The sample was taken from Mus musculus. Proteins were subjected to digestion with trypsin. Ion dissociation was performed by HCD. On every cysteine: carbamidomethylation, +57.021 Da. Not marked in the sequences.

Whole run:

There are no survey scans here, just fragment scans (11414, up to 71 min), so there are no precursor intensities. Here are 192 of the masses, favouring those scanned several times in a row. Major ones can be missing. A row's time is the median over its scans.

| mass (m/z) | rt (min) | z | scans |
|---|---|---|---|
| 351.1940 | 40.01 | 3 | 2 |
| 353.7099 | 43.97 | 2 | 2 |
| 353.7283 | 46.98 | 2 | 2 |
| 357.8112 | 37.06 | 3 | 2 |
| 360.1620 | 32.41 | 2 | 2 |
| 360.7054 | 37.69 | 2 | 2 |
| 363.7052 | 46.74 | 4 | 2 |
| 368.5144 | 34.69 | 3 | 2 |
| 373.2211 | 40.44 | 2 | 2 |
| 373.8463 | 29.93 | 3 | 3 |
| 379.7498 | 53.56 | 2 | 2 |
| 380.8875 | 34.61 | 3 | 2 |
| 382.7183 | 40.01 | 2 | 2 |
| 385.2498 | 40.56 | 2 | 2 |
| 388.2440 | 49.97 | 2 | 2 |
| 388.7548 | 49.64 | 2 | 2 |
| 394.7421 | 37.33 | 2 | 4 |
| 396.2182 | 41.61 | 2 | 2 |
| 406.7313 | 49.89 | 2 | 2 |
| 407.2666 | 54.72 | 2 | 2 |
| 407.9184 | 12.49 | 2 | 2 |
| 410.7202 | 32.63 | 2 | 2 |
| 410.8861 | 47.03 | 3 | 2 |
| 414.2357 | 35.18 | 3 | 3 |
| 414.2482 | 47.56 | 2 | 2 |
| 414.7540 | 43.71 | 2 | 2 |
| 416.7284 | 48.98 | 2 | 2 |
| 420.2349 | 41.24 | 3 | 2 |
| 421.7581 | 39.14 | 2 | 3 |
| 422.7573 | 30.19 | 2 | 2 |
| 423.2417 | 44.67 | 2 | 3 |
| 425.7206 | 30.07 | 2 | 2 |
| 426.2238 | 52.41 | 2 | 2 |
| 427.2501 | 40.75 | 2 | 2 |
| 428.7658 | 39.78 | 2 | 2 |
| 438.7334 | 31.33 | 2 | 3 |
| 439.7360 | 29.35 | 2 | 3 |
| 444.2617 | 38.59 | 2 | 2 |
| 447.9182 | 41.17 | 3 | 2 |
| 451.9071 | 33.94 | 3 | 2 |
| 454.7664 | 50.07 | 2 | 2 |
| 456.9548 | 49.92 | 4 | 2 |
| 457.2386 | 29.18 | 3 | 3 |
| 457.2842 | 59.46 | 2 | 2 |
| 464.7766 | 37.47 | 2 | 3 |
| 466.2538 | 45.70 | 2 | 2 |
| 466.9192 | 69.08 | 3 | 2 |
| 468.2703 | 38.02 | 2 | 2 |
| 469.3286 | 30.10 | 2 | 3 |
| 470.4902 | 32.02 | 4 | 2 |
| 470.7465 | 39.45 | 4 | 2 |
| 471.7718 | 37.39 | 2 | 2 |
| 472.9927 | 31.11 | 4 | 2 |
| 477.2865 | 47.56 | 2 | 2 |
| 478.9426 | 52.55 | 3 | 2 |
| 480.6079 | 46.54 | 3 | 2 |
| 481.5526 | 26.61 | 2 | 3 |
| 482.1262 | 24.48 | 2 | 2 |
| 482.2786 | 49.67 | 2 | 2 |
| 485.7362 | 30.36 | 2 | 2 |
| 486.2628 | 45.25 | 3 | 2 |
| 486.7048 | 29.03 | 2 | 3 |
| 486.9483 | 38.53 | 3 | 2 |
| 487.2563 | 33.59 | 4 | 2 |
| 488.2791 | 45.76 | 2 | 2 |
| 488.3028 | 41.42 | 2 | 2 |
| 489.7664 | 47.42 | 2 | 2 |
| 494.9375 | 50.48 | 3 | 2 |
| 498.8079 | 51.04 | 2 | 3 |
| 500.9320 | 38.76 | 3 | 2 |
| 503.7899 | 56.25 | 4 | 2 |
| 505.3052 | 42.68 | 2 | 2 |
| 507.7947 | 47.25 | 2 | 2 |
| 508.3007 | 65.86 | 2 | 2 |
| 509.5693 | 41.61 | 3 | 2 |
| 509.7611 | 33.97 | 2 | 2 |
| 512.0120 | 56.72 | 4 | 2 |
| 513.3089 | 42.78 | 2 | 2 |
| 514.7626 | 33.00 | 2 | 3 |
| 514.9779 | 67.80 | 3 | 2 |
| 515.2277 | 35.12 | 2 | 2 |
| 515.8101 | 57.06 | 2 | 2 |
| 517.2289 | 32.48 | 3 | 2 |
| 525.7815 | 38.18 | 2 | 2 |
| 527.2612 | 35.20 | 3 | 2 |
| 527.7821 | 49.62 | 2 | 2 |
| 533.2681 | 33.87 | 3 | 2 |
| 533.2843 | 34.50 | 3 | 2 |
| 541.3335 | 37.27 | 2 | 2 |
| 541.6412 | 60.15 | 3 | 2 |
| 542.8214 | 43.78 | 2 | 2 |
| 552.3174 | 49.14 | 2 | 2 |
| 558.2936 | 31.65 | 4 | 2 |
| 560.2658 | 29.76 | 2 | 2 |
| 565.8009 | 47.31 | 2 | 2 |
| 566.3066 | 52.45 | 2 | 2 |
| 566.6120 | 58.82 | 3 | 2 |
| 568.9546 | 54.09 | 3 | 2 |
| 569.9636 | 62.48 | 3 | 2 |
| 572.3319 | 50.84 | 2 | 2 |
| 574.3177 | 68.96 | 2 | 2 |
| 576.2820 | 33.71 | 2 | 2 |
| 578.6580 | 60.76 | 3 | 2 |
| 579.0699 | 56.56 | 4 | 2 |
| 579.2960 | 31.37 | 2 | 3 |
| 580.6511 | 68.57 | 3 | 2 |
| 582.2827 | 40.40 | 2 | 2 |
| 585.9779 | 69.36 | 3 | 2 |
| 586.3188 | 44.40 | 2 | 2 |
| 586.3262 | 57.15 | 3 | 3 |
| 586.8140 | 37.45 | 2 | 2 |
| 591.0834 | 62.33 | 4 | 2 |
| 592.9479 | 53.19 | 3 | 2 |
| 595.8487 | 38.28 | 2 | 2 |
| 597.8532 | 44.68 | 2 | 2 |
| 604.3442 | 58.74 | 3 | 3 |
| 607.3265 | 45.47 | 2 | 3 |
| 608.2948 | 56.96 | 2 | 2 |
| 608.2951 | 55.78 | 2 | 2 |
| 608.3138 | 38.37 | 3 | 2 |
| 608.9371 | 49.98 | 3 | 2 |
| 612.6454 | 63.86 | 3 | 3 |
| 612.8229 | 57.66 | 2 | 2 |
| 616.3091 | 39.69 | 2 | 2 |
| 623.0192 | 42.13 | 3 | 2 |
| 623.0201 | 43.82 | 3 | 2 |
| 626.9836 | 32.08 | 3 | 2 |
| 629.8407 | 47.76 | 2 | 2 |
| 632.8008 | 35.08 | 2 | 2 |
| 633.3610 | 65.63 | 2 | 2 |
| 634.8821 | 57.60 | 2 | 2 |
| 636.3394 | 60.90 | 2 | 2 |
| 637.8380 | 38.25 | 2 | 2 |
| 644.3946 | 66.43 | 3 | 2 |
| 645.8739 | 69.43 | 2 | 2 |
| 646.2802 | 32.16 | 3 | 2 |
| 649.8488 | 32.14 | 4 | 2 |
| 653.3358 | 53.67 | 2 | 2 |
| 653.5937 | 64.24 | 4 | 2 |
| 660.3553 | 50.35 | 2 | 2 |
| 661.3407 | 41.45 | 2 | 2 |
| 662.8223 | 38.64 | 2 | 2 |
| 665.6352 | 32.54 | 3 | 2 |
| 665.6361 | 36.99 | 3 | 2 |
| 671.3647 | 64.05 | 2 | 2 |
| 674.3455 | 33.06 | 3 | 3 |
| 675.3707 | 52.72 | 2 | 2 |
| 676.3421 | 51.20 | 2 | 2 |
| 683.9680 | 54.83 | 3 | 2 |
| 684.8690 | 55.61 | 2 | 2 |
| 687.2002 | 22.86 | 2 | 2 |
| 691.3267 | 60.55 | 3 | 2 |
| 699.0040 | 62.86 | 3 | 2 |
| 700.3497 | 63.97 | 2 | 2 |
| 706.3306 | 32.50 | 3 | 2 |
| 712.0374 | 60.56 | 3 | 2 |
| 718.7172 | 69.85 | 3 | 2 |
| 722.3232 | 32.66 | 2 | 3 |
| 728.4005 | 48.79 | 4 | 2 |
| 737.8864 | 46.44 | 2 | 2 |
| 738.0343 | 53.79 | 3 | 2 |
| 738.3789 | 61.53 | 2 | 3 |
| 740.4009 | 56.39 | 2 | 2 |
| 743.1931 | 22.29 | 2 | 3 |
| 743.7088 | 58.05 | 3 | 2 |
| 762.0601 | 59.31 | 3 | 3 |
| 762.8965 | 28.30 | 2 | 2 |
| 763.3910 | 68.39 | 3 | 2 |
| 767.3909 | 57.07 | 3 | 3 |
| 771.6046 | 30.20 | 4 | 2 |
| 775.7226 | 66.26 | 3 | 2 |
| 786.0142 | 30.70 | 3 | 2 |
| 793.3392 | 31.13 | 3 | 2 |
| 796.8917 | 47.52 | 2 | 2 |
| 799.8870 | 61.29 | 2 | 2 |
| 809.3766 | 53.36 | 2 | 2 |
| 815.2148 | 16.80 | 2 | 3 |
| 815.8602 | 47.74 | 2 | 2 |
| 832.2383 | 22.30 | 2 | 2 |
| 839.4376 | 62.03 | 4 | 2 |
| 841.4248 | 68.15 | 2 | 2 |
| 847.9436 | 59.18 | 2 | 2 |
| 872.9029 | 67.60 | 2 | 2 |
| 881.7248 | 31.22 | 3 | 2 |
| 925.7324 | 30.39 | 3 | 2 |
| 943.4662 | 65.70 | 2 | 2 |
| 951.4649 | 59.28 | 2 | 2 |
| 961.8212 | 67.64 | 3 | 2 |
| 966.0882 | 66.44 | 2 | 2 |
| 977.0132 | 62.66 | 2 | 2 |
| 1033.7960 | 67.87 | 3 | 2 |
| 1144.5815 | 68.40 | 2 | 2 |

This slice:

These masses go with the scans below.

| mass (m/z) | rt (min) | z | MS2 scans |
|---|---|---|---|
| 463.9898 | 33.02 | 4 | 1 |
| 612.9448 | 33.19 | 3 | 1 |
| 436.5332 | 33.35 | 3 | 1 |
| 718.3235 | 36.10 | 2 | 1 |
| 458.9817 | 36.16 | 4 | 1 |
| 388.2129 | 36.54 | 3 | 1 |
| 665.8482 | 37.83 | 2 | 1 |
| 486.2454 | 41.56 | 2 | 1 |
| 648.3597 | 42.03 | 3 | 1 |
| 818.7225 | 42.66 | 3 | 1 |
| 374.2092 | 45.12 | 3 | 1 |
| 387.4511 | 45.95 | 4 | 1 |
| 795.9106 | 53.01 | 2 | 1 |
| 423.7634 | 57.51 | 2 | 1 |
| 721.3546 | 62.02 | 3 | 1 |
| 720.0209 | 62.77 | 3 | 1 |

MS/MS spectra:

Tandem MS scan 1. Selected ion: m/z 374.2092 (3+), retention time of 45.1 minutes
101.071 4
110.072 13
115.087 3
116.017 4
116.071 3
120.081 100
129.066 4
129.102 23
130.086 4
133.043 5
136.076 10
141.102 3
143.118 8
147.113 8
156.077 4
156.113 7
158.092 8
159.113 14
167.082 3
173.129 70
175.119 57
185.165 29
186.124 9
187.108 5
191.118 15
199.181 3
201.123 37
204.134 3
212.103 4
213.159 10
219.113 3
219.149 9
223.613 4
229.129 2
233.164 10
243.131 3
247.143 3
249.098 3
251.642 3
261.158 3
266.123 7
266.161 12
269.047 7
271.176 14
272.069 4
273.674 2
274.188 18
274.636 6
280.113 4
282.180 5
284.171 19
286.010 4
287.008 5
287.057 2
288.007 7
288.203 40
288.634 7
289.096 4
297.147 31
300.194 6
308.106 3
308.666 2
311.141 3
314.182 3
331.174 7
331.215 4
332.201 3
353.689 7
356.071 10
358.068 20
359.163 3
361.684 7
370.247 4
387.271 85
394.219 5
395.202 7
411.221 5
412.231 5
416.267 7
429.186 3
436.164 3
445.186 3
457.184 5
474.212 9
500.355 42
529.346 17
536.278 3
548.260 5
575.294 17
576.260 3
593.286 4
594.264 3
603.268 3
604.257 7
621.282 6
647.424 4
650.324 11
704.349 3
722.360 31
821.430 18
Fragment matches: {"120.081": "immonium F", "722.360": "y5", "129.102": "y1-H2O", "284.171": "y2", "821.430": "y6", "575.294": "y4", "159.113": "a2", "110.072": "immonium H", "266.161": "y2-H2O", "136.076": "immonium Y", "147.113": "y1", "395.202": "y3-NH3", "361.684": "y5^2", "300.194": "b3", "187.108": "b2", "411.221": "y6^2", "394.219": "y3-H2O", "412.231": "y3", "282.180": "b3-H2O", "101.071": "immonium Q", "130.086": "y1-NH3", "576.260": "int FYQH", "429.186": "int YQH"}
ID: VSLVFYQHK
Confidence: very strong

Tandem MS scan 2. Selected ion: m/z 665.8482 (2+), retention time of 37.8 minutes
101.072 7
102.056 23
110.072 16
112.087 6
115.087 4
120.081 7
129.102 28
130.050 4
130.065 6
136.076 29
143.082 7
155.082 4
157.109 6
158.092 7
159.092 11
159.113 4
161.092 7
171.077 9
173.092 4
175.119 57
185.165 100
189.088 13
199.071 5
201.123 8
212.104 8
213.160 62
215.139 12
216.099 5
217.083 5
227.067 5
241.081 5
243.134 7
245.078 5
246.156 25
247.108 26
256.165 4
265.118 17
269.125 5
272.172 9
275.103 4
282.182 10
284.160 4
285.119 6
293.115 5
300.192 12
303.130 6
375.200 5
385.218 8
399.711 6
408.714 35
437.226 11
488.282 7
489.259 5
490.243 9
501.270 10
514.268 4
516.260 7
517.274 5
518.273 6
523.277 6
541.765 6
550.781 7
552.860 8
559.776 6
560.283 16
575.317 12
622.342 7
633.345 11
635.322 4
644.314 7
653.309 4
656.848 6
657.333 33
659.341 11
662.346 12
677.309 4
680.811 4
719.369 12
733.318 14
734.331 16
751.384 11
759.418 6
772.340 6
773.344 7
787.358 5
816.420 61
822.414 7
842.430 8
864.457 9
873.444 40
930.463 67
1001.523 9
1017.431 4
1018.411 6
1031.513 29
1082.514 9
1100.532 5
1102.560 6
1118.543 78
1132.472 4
Fragment matches: {"185.165": "a2", "1118.543": "y12", "930.463": "y10", "213.160": "b2", "816.420": "y8", "175.119": "y1", "873.444": "y9", "408.714": "y8^2", "657.333": "parent-NH3^2", "1031.513": "y11", "246.156": "y2", "102.056": "immonium E", "189.088": "int ST", "662.346": "y6", "719.369": "y7", "300.192": "b3", "215.139": "int LE-CO", "575.317": "y5", "437.226": "y9^2", "282.182": "b3-H2O", "171.077": "int ST-H2O", "212.104": "int GGP", "201.123": "int LS", "488.282": "y4", "158.092": "y1-NH3", "516.260": "y11^2", "161.092": "int ST-CO", "243.134": "int LE", "157.109": "y1-H2O", "559.776": "y12^2", "303.130": "int STGG", "656.848": "parent-H2O^2", "399.711": "y8-H2O^2", "112.087": "immonium R-NH3", "1100.532": "y12-H2O", "375.200": "y3", "269.125": "int GGPG", "216.099": "int TGG", "155.082": "int GP"}
ID: VLSTGGPGSSLEAR
Confidence: very strong

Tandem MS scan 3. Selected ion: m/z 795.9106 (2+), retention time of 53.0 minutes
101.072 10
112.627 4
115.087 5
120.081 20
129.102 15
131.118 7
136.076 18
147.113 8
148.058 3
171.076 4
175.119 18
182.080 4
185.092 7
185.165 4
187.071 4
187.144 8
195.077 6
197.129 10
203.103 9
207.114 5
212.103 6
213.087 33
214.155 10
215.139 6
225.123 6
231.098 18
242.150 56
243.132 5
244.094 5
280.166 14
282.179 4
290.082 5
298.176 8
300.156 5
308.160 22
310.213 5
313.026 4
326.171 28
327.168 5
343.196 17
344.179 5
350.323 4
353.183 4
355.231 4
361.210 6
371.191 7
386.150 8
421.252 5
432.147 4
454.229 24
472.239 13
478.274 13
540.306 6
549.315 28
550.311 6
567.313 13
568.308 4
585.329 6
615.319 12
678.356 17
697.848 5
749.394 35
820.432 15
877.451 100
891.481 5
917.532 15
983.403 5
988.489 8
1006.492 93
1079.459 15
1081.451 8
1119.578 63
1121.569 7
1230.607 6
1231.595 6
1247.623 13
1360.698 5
Fragment matches: {"877.451": "y9", "1006.492": "y10", "1119.578": "y11", "242.150": "int LQ", "749.394": "y7", "213.087": "b2-H2O", "326.171": "b3-H2O", "549.315": "y5", "454.229": "b4-H2O", "120.081": "immonium F", "175.119": "y1", "231.098": "b2", "678.356": "y6", "343.196": "int TLQ", "820.432": "y8", "472.239": "b4", "478.274": "y4", "567.313": "b5-H2O", "1247.623": "y12", "615.319": "y12-H2O^2", "101.072": "immonium Q", "197.129": "int TL-H2O", "214.155": "int LQ-CO", "203.103": "a2", "988.489": "y10-H2O", "187.144": "int TL-CO", "371.191": "int QLE", "585.329": "b5", "1230.607": "y12-NH3", "225.123": "int LE-H2O", "215.139": "int TL", "421.252": "y3", "243.132": "int LE", "300.156": "int LEG", "344.179": "b3", "1360.698": "y13", "355.231": "int LQL", "353.183": "int QLE-H2O", "187.071": "int EG"}
ID: ETLQLEGAAEAGFVR
Confidence: very strong

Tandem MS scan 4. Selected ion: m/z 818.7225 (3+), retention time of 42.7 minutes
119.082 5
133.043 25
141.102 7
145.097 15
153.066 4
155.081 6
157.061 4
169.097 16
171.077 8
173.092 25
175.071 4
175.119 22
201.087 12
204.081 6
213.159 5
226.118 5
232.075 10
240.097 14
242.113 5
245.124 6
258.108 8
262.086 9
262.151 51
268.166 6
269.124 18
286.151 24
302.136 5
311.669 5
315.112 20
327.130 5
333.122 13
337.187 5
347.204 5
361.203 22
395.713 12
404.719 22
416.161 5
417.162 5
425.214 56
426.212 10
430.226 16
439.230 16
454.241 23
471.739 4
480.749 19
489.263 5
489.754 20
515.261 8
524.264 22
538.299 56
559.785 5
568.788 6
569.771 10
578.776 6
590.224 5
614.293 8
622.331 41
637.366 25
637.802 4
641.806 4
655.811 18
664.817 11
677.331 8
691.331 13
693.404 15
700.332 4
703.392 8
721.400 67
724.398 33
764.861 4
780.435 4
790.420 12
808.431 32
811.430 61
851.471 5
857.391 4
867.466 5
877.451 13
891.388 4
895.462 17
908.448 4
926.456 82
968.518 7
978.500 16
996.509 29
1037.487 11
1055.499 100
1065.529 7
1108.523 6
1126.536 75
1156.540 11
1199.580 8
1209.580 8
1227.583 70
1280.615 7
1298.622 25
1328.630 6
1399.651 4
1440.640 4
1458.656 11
Fragment matches: {"1055.499": "y9", "926.456": "y8", "1126.536": "y10", "1227.583": "b12", "721.400": "b7", "811.430": "y7", "425.214": "y3", "538.299": "y4", "262.151": "y2", "622.331": "b6", "724.398": "y6", "808.431": "b8", "996.509": "b10", "133.043": "immonium C(cam)", "173.092": "int AT", "637.366": "y5", "1298.622": "y12", "286.151": "b2", "454.241": "b4", "175.119": "y1", "404.719": "b8^2", "361.203": "b7^2", "489.754": "b10-H2O^2", "315.112": "int TCA-H2O", "269.124": "b2-NH3", "655.811": "b13-H2O^2", "895.462": "b9", "978.500": "b10-H2O", "169.097": "int PA", "439.230": "b9-H2O^2", "693.404": "a7", "145.097": "int AT-CO", "877.451": "b9-H2O", "691.331": "b14-H2O^2", "333.122": "int TCA", "790.420": "b8-H2O", "395.713": "b8-H2O^2", "201.087": "int AE", "1156.540": "b11", "664.817": "b13^2", "1037.487": "y9-H2O", "1458.656": "y13", "232.075": "int CA", "569.771": "b11-H2O^2", "262.086": "int TC", "614.293": "b12^2", "703.392": "b7-H2O", "1199.580": "a12", "1280.615": "y12-H2O", "141.102": "int PA-CO", "968.518": "a10", "1328.630": "b13", "1108.523": "y10-H2O", "155.081": "int AT-H2O", "578.776": "b11^2", "204.081": "int CA-CO", "268.166": "int PAV", "245.124": "y2-NH3", "337.187": "int PAPA", "417.162": "int TAED", "213.159": "int VL", "311.669": "b6^2", "867.466": "a9", "302.136": "int TAE", "175.071": "int SS", "700.332": "b14^2", "1399.651": "b14", "157.061": "int SS-H2O", "764.861": "b15^2", "908.448": "y8-H2O", "1440.640": "y13-H2O", "780.435": "a8"}
ID: ERPAPAVSSTCATAEDSSVLYSR
Confidence: very strong

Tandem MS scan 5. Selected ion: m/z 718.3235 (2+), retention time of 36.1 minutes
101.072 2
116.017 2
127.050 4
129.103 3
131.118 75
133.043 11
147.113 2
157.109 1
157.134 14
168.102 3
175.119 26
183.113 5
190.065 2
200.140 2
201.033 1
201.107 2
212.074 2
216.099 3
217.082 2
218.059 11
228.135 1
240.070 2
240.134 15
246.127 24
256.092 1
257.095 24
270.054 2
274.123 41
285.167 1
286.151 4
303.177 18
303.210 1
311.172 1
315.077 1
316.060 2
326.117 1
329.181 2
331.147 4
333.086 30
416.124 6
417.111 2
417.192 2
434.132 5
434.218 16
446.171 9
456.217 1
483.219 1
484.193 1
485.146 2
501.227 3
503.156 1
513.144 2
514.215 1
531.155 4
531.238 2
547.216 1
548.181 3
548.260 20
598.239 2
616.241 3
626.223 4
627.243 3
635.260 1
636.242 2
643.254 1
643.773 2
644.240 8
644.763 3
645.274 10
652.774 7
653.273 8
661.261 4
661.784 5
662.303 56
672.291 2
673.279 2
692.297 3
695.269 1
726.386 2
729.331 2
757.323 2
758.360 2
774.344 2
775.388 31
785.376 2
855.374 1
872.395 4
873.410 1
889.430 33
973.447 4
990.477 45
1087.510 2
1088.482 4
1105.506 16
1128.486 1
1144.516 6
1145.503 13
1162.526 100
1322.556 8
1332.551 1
Fragment matches: {"1162.526": "y10", "662.303": "y5", "990.477": "y8", "274.123": "b2", "889.430": "y7", "775.388": "y6", "333.086": "int CGD", "175.119": "y1", "246.127": "a2", "548.260": "y4", "303.177": "y2", "434.218": "y3", "1105.506": "y9", "1145.503": "y10-NH3", "218.059": "int CG", "133.043": "immonium C(cam)", "645.274": "y5-NH3", "446.171": "b4", "653.273": "y11-NH3^2", "1322.556": "y11", "644.240": "b6-NH3", "652.774": "y11-H2O^2", "1144.516": "y10-H2O", "434.132": "int CGDT", "661.784": "y11^2", "661.261": "b6", "1088.482": "y9-NH3", "331.147": "b3", "973.447": "y8-NH3", "286.151": "y2-NH3", "216.099": "int TN", "758.360": "y6-NH3", "190.065": "int CG-CO", "217.082": "int DT", "531.238": "y4-NH3", "329.181": "int TNL", "774.344": "b7", "757.323": "b7-NH3", "200.140": "int NL-CO", "101.072": "immonium Q", "417.192": "y3-NH3", "228.135": "int NL", "643.254": "b6-H2O", "157.109": "y1-H2O", "311.172": "int TNL-H2O", "547.216": "b5", "285.167": "y2-H2O", "456.217": "int NLNN"}
ID: LCGDTNLNNMQR
Confidence: very strong

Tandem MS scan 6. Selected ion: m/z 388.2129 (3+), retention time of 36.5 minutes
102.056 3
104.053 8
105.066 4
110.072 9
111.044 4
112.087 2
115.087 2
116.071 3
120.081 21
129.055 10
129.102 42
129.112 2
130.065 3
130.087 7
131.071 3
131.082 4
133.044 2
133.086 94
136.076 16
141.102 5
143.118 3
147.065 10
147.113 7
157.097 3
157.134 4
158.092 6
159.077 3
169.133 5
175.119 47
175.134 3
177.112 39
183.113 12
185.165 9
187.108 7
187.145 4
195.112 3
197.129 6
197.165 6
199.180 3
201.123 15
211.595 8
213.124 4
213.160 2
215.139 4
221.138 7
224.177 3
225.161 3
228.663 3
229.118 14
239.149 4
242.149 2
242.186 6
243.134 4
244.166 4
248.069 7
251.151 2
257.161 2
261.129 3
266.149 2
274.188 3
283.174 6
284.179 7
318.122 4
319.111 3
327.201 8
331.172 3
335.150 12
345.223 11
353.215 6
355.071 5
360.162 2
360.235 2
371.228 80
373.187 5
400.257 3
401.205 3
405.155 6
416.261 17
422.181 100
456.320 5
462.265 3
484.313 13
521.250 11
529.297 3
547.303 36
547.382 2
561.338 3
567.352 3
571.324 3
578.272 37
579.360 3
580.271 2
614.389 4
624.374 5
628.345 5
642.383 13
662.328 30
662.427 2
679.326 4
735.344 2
Fragment matches: {"422.181": "y3", "371.228": "b3", "175.119": "y1", "129.102": "int GV-CO", "177.112": "b3-H2O^2", "578.272": "y5", "642.383": "b6", "484.313": "b4", "335.150": "y2", "521.250": "y4", "211.595": "y3^2", "187.108": "int VS", "284.179": "b5-H2O^2", "248.069": "int SC", "242.186": "b2", "353.215": "b3-H2O", "158.092": "y1-NH3", "405.155": "y3-NH3", "197.129": "int IT-H2O", "624.374": "b6-H2O", "456.320": "a4", "318.122": "y2-NH3", "215.139": "int IT", "614.389": "a6", "679.326": "y6", "187.145": "int IT-CO", "243.134": "int LE", "131.082": "int TG-CO", "567.352": "b5-H2O", "159.077": "int TG", "225.161": "b2-NH3", "102.056": "immonium E", "157.097": "int GV", "224.177": "b2-H2O", "401.205": "int EITG", "261.129": "y4^2", "129.112": "immonium R", "112.087": "immonium R-NH3", "133.044": "immonium C(cam)"}
ID: KLEITGVSCR
Confidence: very strong

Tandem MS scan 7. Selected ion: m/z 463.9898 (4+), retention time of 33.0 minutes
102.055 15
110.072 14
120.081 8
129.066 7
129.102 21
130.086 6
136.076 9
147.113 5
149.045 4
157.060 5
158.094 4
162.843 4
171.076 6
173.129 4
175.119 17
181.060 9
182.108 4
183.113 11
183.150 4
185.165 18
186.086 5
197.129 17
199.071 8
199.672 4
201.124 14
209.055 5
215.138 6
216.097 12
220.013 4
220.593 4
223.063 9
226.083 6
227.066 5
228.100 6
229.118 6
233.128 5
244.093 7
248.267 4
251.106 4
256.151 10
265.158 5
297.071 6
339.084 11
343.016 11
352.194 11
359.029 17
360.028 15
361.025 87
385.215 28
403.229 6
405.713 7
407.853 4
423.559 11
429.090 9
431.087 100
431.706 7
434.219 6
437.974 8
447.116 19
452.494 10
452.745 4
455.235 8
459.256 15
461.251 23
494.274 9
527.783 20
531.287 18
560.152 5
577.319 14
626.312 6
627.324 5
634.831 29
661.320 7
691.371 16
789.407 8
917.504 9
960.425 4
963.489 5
Fragment matches: {"634.831": "y10^2", "385.215": "y9^3", "461.251": "y11^3", "527.783": "y8^2", "175.119": "y1", "691.371": "y11^2", "459.256": "y7^2", "102.055": "immonium E", "110.072": "immonium H", "577.319": "y9^2", "216.097": "a2", "423.559": "y10^3", "352.194": "y8^3", "917.504": "y7", "494.274": "y12^3", "789.407": "y6", "244.093": "b2", "661.320": "y5", "403.229": "y3", "626.312": "y10-NH3^2", "226.083": "b2-H2O", "227.066": "b2-NH3", "158.094": "y1-NH3"}
ID: NEEVIDVHKKEELDR
Confidence: very strong

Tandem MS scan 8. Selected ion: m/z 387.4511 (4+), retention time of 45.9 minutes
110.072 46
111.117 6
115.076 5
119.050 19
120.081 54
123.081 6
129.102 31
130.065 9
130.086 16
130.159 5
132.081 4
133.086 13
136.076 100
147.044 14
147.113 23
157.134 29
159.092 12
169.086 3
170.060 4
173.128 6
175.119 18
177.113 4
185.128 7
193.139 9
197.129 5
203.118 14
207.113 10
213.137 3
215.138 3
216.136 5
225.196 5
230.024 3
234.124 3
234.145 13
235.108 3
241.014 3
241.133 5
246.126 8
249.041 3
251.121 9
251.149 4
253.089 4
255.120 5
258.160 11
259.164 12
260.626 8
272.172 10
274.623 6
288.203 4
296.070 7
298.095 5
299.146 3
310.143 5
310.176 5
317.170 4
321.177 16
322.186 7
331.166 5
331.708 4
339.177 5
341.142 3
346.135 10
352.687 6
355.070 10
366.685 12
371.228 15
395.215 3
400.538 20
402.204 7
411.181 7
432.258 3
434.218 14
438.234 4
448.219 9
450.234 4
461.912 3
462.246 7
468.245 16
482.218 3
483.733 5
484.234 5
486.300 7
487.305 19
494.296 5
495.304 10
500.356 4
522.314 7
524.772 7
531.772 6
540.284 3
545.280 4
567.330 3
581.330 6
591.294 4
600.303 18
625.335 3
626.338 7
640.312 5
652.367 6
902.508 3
Fragment matches: {"136.076": "immonium Y", "120.081": "immonium F", "110.072": "immonium H", "129.102": "y1-H2O", "157.134": "int AI-CO", "147.113": "y1", "400.538": "y10^3", "600.303": "y10^2", "321.177": "y3", "468.245": "y4", "130.086": "y1-NH3", "234.145": "y2", "207.113": "a2", "448.219": "b7^2", "322.186": "int AIH", "411.181": "int IHC", "185.128": "int AI", "531.772": "y9^2", "581.330": "y5", "652.367": "y6", "298.095": "int HC", "216.136": "y2-H2O", "484.234": "b8^2 M+1", "483.733": "b8^2", "450.234": "y4-H2O", "591.294": "y10-H2O^2", "251.149": "int IH", "438.234": "y11^3", "234.124": "b4-H2O^2", "482.218": "int AIHC", "299.146": "b7^3", "461.912": "y12^3", "395.215": "y7^2", "235.108": "b2", "902.508": "y8"}
ID: YAIHCIHAIFSSK
Confidence: very strong

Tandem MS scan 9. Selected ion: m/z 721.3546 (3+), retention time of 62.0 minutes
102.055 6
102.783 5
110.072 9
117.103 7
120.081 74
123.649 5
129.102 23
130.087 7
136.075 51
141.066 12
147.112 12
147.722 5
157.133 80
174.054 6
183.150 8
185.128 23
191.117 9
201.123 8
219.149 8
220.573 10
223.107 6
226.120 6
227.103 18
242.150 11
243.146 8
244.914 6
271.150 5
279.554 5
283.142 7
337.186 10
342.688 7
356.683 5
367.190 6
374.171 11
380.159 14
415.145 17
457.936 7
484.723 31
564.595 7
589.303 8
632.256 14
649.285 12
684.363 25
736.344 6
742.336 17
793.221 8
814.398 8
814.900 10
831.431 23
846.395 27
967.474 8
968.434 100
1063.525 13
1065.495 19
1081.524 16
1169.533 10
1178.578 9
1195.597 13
Fragment matches: {"968.434": "y7", "157.133": "int IA-CO", "120.081": "immonium F", "136.075": "immonium Y", "484.723": "y7^2", "684.363": "b6", "185.128": "int IA", "831.431": "b7", "129.102": "y1-H2O", "227.103": "int PE", "742.336": "y5", "1081.524": "b9", "632.256": "int PEFEE", "1063.525": "b9-H2O", "147.112": "y1", "374.171": "int PEF", "337.186": "y2", "589.303": "b10-NH3^2", "814.398": "b7-NH3", "201.123": "int SL", "243.146": "b2", "342.688": "b6^2", "130.087": "y1-NH3", "226.120": "b2-NH3", "102.055": "immonium E"}
ID: NKQEIAFYSLPEFEEW[Trp->Kynurenin]K
Confidence: strong

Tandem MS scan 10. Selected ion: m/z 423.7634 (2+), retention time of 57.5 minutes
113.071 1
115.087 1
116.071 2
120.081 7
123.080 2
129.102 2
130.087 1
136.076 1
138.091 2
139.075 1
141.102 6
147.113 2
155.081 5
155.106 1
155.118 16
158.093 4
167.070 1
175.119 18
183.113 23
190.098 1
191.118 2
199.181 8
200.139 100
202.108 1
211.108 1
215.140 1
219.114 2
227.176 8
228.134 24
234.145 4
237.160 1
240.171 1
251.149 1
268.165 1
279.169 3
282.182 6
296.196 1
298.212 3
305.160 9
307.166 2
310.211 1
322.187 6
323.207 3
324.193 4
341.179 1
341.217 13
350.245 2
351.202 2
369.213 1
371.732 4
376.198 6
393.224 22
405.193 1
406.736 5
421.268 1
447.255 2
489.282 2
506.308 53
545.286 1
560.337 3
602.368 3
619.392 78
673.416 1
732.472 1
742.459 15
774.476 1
Fragment matches: {"200.139": "a2", "619.392": "y5", "506.308": "y4", "228.134": "b2", "393.224": "y3", "175.119": "y1", "341.217": "b3", "305.160": "y2-NH3", "199.181": "int LL-CO", "227.176": "int LL", "120.081": "immonium F", "376.198": "y3-NH3", "322.187": "y2", "158.093": "y1-NH3", "324.193": "b3-NH3", "298.212": "int LLA", "323.207": "b3-H2O", "602.368": "y5-NH3", "191.118": "int AF-CO", "489.282": "y4-NH3", "219.114": "int AF", "211.108": "b2-NH3", "732.472": "y6"}
ID: NLLLAFR
Confidence: very strong

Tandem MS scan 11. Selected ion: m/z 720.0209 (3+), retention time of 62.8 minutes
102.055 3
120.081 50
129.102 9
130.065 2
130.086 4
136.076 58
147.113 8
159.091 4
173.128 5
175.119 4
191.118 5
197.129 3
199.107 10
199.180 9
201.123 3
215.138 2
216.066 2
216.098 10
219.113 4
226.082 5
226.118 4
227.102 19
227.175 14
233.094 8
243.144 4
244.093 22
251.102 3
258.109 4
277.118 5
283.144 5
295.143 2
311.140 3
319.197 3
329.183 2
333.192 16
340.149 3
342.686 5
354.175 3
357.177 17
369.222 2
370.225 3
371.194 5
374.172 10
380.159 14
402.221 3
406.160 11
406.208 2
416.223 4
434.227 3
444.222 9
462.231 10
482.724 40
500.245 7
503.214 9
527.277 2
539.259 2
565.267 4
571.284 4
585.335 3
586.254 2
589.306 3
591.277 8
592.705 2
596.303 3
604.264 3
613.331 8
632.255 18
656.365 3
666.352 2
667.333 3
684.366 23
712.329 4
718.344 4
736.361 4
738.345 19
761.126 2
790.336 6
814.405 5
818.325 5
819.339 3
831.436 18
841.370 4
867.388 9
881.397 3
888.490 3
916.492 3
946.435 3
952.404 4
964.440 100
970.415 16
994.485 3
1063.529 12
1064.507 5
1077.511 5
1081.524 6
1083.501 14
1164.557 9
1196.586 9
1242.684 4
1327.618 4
Against scan 9, this peptide measures about 4.00 Da lighter. Recurring here: that scan's b2, b6, b6^2, b7, b9 and y1. Shifted by that mass, divided by the ion's charge: that scan's y2 to 333.192, y5 to 738.345, y7 to 964.440, y7^2 to 482.724.
Fragment matches: {"964.440": "y7", "136.076": "immonium Y", "120.081": "immonium F", "482.724": "y7^2", "684.366": "b6", "738.345": "y5", "227.102": "int PE", "831.436": "b7", "632.255": "int PEFEE", "333.192": "y2", "1063.529": "b9-H2O", "406.160": "int EFE", "462.231": "y3", "374.172": "int PEF", "199.107": "int PE-CO", "503.214": "int PEFE", "867.388": "y6", "444.222": "y3-H2O", "129.102": "y1-H2O", "1164.557": "y9", "613.331": "b5", "147.113": "y1", "591.277": "y4", "233.094": "int YS-H2O", "500.245": "b4", "1081.524": "b9", "371.194": "int QEI", "277.118": "int EF", "1064.507": "b9-NH3", "191.118": "int AF-CO", "283.144": "int FY-CO", "342.686": "b6^2", "173.128": "int SL-CO", "814.405": "b7-NH3", "243.144": "b2", "219.113": "int AF", "1327.618": "y10", "226.118": "b2-NH3", "130.086": "y1-NH3", "416.223": "b7^2", "159.091": "immonium W", "258.109": "int QE", "667.333": "b6-NH3", "251.102": "int YS", "596.303": "b5-NH3", "946.435": "y7-H2O", "311.140": "int FY", "201.123": "int SL", "354.175": "b3-NH3", "585.335": "a5", "102.055": "immonium E", "539.259": "y8^2", "666.352": "b6-H2O"}
ID: NKQEIAFYSLPEFEEWK
Confidence: very strong

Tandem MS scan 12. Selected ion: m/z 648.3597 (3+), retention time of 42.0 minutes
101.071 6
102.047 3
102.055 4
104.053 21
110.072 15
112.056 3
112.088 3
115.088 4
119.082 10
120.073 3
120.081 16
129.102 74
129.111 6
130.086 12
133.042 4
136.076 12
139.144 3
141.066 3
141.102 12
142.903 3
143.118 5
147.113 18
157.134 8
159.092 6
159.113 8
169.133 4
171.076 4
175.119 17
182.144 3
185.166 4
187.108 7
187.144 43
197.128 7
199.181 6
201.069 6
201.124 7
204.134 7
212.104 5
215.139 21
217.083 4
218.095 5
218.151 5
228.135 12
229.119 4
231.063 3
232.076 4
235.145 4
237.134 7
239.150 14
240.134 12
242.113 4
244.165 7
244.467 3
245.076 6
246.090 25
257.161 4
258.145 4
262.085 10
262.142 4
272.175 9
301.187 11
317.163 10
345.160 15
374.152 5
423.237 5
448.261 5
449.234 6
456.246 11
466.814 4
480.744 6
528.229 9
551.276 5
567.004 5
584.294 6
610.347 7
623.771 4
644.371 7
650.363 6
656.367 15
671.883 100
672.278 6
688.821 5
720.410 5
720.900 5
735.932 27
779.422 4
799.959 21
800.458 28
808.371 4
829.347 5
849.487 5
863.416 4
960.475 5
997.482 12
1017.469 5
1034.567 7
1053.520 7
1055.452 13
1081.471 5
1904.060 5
Fragment matches: none
ID: not identified

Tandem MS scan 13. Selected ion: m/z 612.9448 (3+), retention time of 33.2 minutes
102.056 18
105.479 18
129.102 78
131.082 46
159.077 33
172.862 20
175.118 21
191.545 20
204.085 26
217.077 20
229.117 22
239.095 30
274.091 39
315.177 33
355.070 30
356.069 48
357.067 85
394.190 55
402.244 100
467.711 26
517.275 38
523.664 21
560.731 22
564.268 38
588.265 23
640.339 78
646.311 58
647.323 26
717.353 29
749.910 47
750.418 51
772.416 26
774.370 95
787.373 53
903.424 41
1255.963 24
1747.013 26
Fragment matches: {"402.244": "y4", "774.370": "y8", "640.339": "b6", "646.311": "y6", "394.190": "b7^2", "787.373": "b7", "131.082": "a2", "903.424": "y9", "517.275": "y5", "315.177": "b3", "159.077": "b2", "717.353": "y7", "467.711": "b8^2", "560.731": "b10^2", "229.117": "int EV", "175.118": "y1", "102.056": "immonium E"}
ID: TGRPEVM[Oxidation]M[Oxidation]EGAEDGLGR
Confidence: very strong

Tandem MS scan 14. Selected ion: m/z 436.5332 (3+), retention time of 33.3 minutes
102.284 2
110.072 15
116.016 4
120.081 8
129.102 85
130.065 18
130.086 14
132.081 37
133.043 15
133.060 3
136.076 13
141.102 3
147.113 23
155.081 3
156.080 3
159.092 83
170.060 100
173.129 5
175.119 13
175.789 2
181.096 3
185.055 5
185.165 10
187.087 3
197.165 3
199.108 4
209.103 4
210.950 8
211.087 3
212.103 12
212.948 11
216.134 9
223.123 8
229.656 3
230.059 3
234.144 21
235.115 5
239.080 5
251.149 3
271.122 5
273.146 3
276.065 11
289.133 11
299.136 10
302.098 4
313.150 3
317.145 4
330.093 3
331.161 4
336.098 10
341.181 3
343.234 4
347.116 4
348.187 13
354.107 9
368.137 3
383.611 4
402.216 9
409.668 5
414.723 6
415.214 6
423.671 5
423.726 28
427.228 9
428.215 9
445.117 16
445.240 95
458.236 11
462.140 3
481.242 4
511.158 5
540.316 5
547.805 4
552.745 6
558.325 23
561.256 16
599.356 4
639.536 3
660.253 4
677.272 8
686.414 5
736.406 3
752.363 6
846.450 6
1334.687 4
Fragment matches: {"445.240": "y4", "129.102": "y1-H2O", "159.092": "immonium W", "423.726": "y7^2", "147.113": "y1", "558.325": "y5", "234.144": "y2", "561.256": "y9^2", "133.043": "immonium C(cam)", "130.086": "y1-NH3", "348.187": "y3", "212.103": "int PN", "276.065": "int CD", "289.133": "int CK", "299.136": "int PNS", "427.228": "y4-H2O", "402.216": "int CKL", "428.215": "y4-NH3", "216.134": "y2-H2O", "223.123": "y4^2", "552.745": "y9-NH3^2", "414.723": "y7-H2O^2", "415.214": "y7-NH3^2", "846.450": "y7", "686.414": "y6", "540.316": "y5-H2O", "423.671": "b6-NH3^2", "331.161": "y3-NH3", "481.242": "y8^2", "347.116": "b2", "462.140": "b3"}
ID: WCDCKLPNSK
Confidence: very strong

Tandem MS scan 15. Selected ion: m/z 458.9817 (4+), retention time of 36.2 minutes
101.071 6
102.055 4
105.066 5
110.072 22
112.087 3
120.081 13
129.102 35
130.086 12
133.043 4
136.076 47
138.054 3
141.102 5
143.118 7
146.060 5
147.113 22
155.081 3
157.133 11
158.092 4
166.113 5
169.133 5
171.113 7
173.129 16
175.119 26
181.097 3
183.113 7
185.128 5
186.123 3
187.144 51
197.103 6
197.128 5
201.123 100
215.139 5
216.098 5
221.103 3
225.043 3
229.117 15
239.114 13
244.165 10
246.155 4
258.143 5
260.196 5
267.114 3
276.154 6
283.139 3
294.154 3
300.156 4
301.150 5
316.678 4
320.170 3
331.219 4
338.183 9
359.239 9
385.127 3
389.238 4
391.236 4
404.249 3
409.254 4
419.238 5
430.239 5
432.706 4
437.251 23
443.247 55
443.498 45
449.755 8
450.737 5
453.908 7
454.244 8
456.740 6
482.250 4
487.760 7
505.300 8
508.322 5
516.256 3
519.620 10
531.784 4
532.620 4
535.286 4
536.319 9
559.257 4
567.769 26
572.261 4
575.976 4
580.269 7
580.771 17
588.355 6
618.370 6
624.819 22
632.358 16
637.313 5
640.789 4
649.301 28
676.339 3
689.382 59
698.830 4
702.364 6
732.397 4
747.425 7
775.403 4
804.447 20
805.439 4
Fragment matches: {"136.076": "immonium Y", "649.301": "y10^2", "175.119": "y1", "567.769": "y9^2", "437.251": "b4", "110.072": "immonium H", "239.114": "b2", "338.183": "b3", "359.239": "y3", "536.319": "b5", "487.760": "y8^2", "101.071": "immonium Q", "588.355": "y5", "430.239": "y7^2", "419.238": "b4-H2O", "508.322": "a5", "133.043": "immonium C(cam)", "559.257": "y9-NH3^2", "640.789": "y10-NH3^2", "158.092": "y1-NH3", "698.830": "y11^2", "246.155": "y2", "409.254": "a4", "320.170": "b3-H2O", "221.103": "b2-H2O", "112.087": "immonium R-NH3"}
ID: HTVVVYCDRDTQLAR
Confidence: very strong

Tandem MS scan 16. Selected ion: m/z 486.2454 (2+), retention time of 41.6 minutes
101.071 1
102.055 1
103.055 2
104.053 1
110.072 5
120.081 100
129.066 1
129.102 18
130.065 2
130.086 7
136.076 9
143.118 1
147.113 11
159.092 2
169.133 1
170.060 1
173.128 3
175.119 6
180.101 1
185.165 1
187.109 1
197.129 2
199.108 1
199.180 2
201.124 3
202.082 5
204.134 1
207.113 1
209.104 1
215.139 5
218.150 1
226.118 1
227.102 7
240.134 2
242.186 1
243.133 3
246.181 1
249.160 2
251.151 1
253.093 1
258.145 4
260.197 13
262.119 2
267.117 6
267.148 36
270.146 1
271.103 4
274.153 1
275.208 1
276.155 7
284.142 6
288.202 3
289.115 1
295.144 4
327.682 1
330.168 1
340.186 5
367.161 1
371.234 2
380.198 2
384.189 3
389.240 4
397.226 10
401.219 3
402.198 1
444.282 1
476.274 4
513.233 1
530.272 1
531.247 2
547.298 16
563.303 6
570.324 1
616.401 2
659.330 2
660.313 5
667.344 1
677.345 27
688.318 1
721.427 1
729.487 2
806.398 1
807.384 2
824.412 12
Fragment matches: {"120.081": "immonium F", "267.148": "a2", "677.345": "y6", "129.102": "y1-H2O", "824.412": "y7", "147.113": "y1", "130.086": "y1-NH3", "276.155": "y2", "563.303": "y5", "660.313": "y6-NH3", "202.082": "int NS", "215.139": "int LE-CO", "258.145": "y2-H2O", "295.144": "b2", "389.240": "y3", "476.274": "y4", "271.103": "int NSS-H2O", "173.128": "int SL-CO", "243.133": "int LE", "201.124": "int SL", "262.119": "int FN", "807.384": "y7-NH3", "659.330": "y6-H2O", "102.055": "immonium E", "330.168": "y6-H2O^2", "289.115": "int NSS", "806.398": "y7-H2O", "402.198": "int NSSL"}
ID: FFNSSLEK
Confidence: very strong

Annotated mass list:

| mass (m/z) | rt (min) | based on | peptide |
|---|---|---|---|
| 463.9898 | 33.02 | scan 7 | NEEVIDVHKKEELDR |
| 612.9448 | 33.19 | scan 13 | TGRPEVM[Oxidation]M[Oxidation]EGAEDGLGR |
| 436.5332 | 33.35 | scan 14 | WCDCKLPNSK |
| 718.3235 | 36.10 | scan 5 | LCGDTNLNNMQR |
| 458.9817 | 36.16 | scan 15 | HTVVVYCDRDTQLAR |
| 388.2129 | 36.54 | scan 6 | KLEITGVSCR |
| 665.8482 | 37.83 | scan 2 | VLSTGGPGSSLEAR |
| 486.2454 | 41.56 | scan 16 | FFNSSLEK |
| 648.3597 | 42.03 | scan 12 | unassigned |
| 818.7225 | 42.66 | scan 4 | ERPAPAVSSTCATAEDSSVLYSR |
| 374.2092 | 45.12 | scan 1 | VSLVFYQHK |
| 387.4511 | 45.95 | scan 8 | YAIHCIHAIFSSK |
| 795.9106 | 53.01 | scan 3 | ETLQLEGAAEAGFVR |
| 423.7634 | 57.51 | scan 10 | NLLLAFR |
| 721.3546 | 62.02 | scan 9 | NKQEIAFYSLPEFEEW[Trp->Kynurenin]K |
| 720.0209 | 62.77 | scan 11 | NKQEIAFYSLPEFEEWK |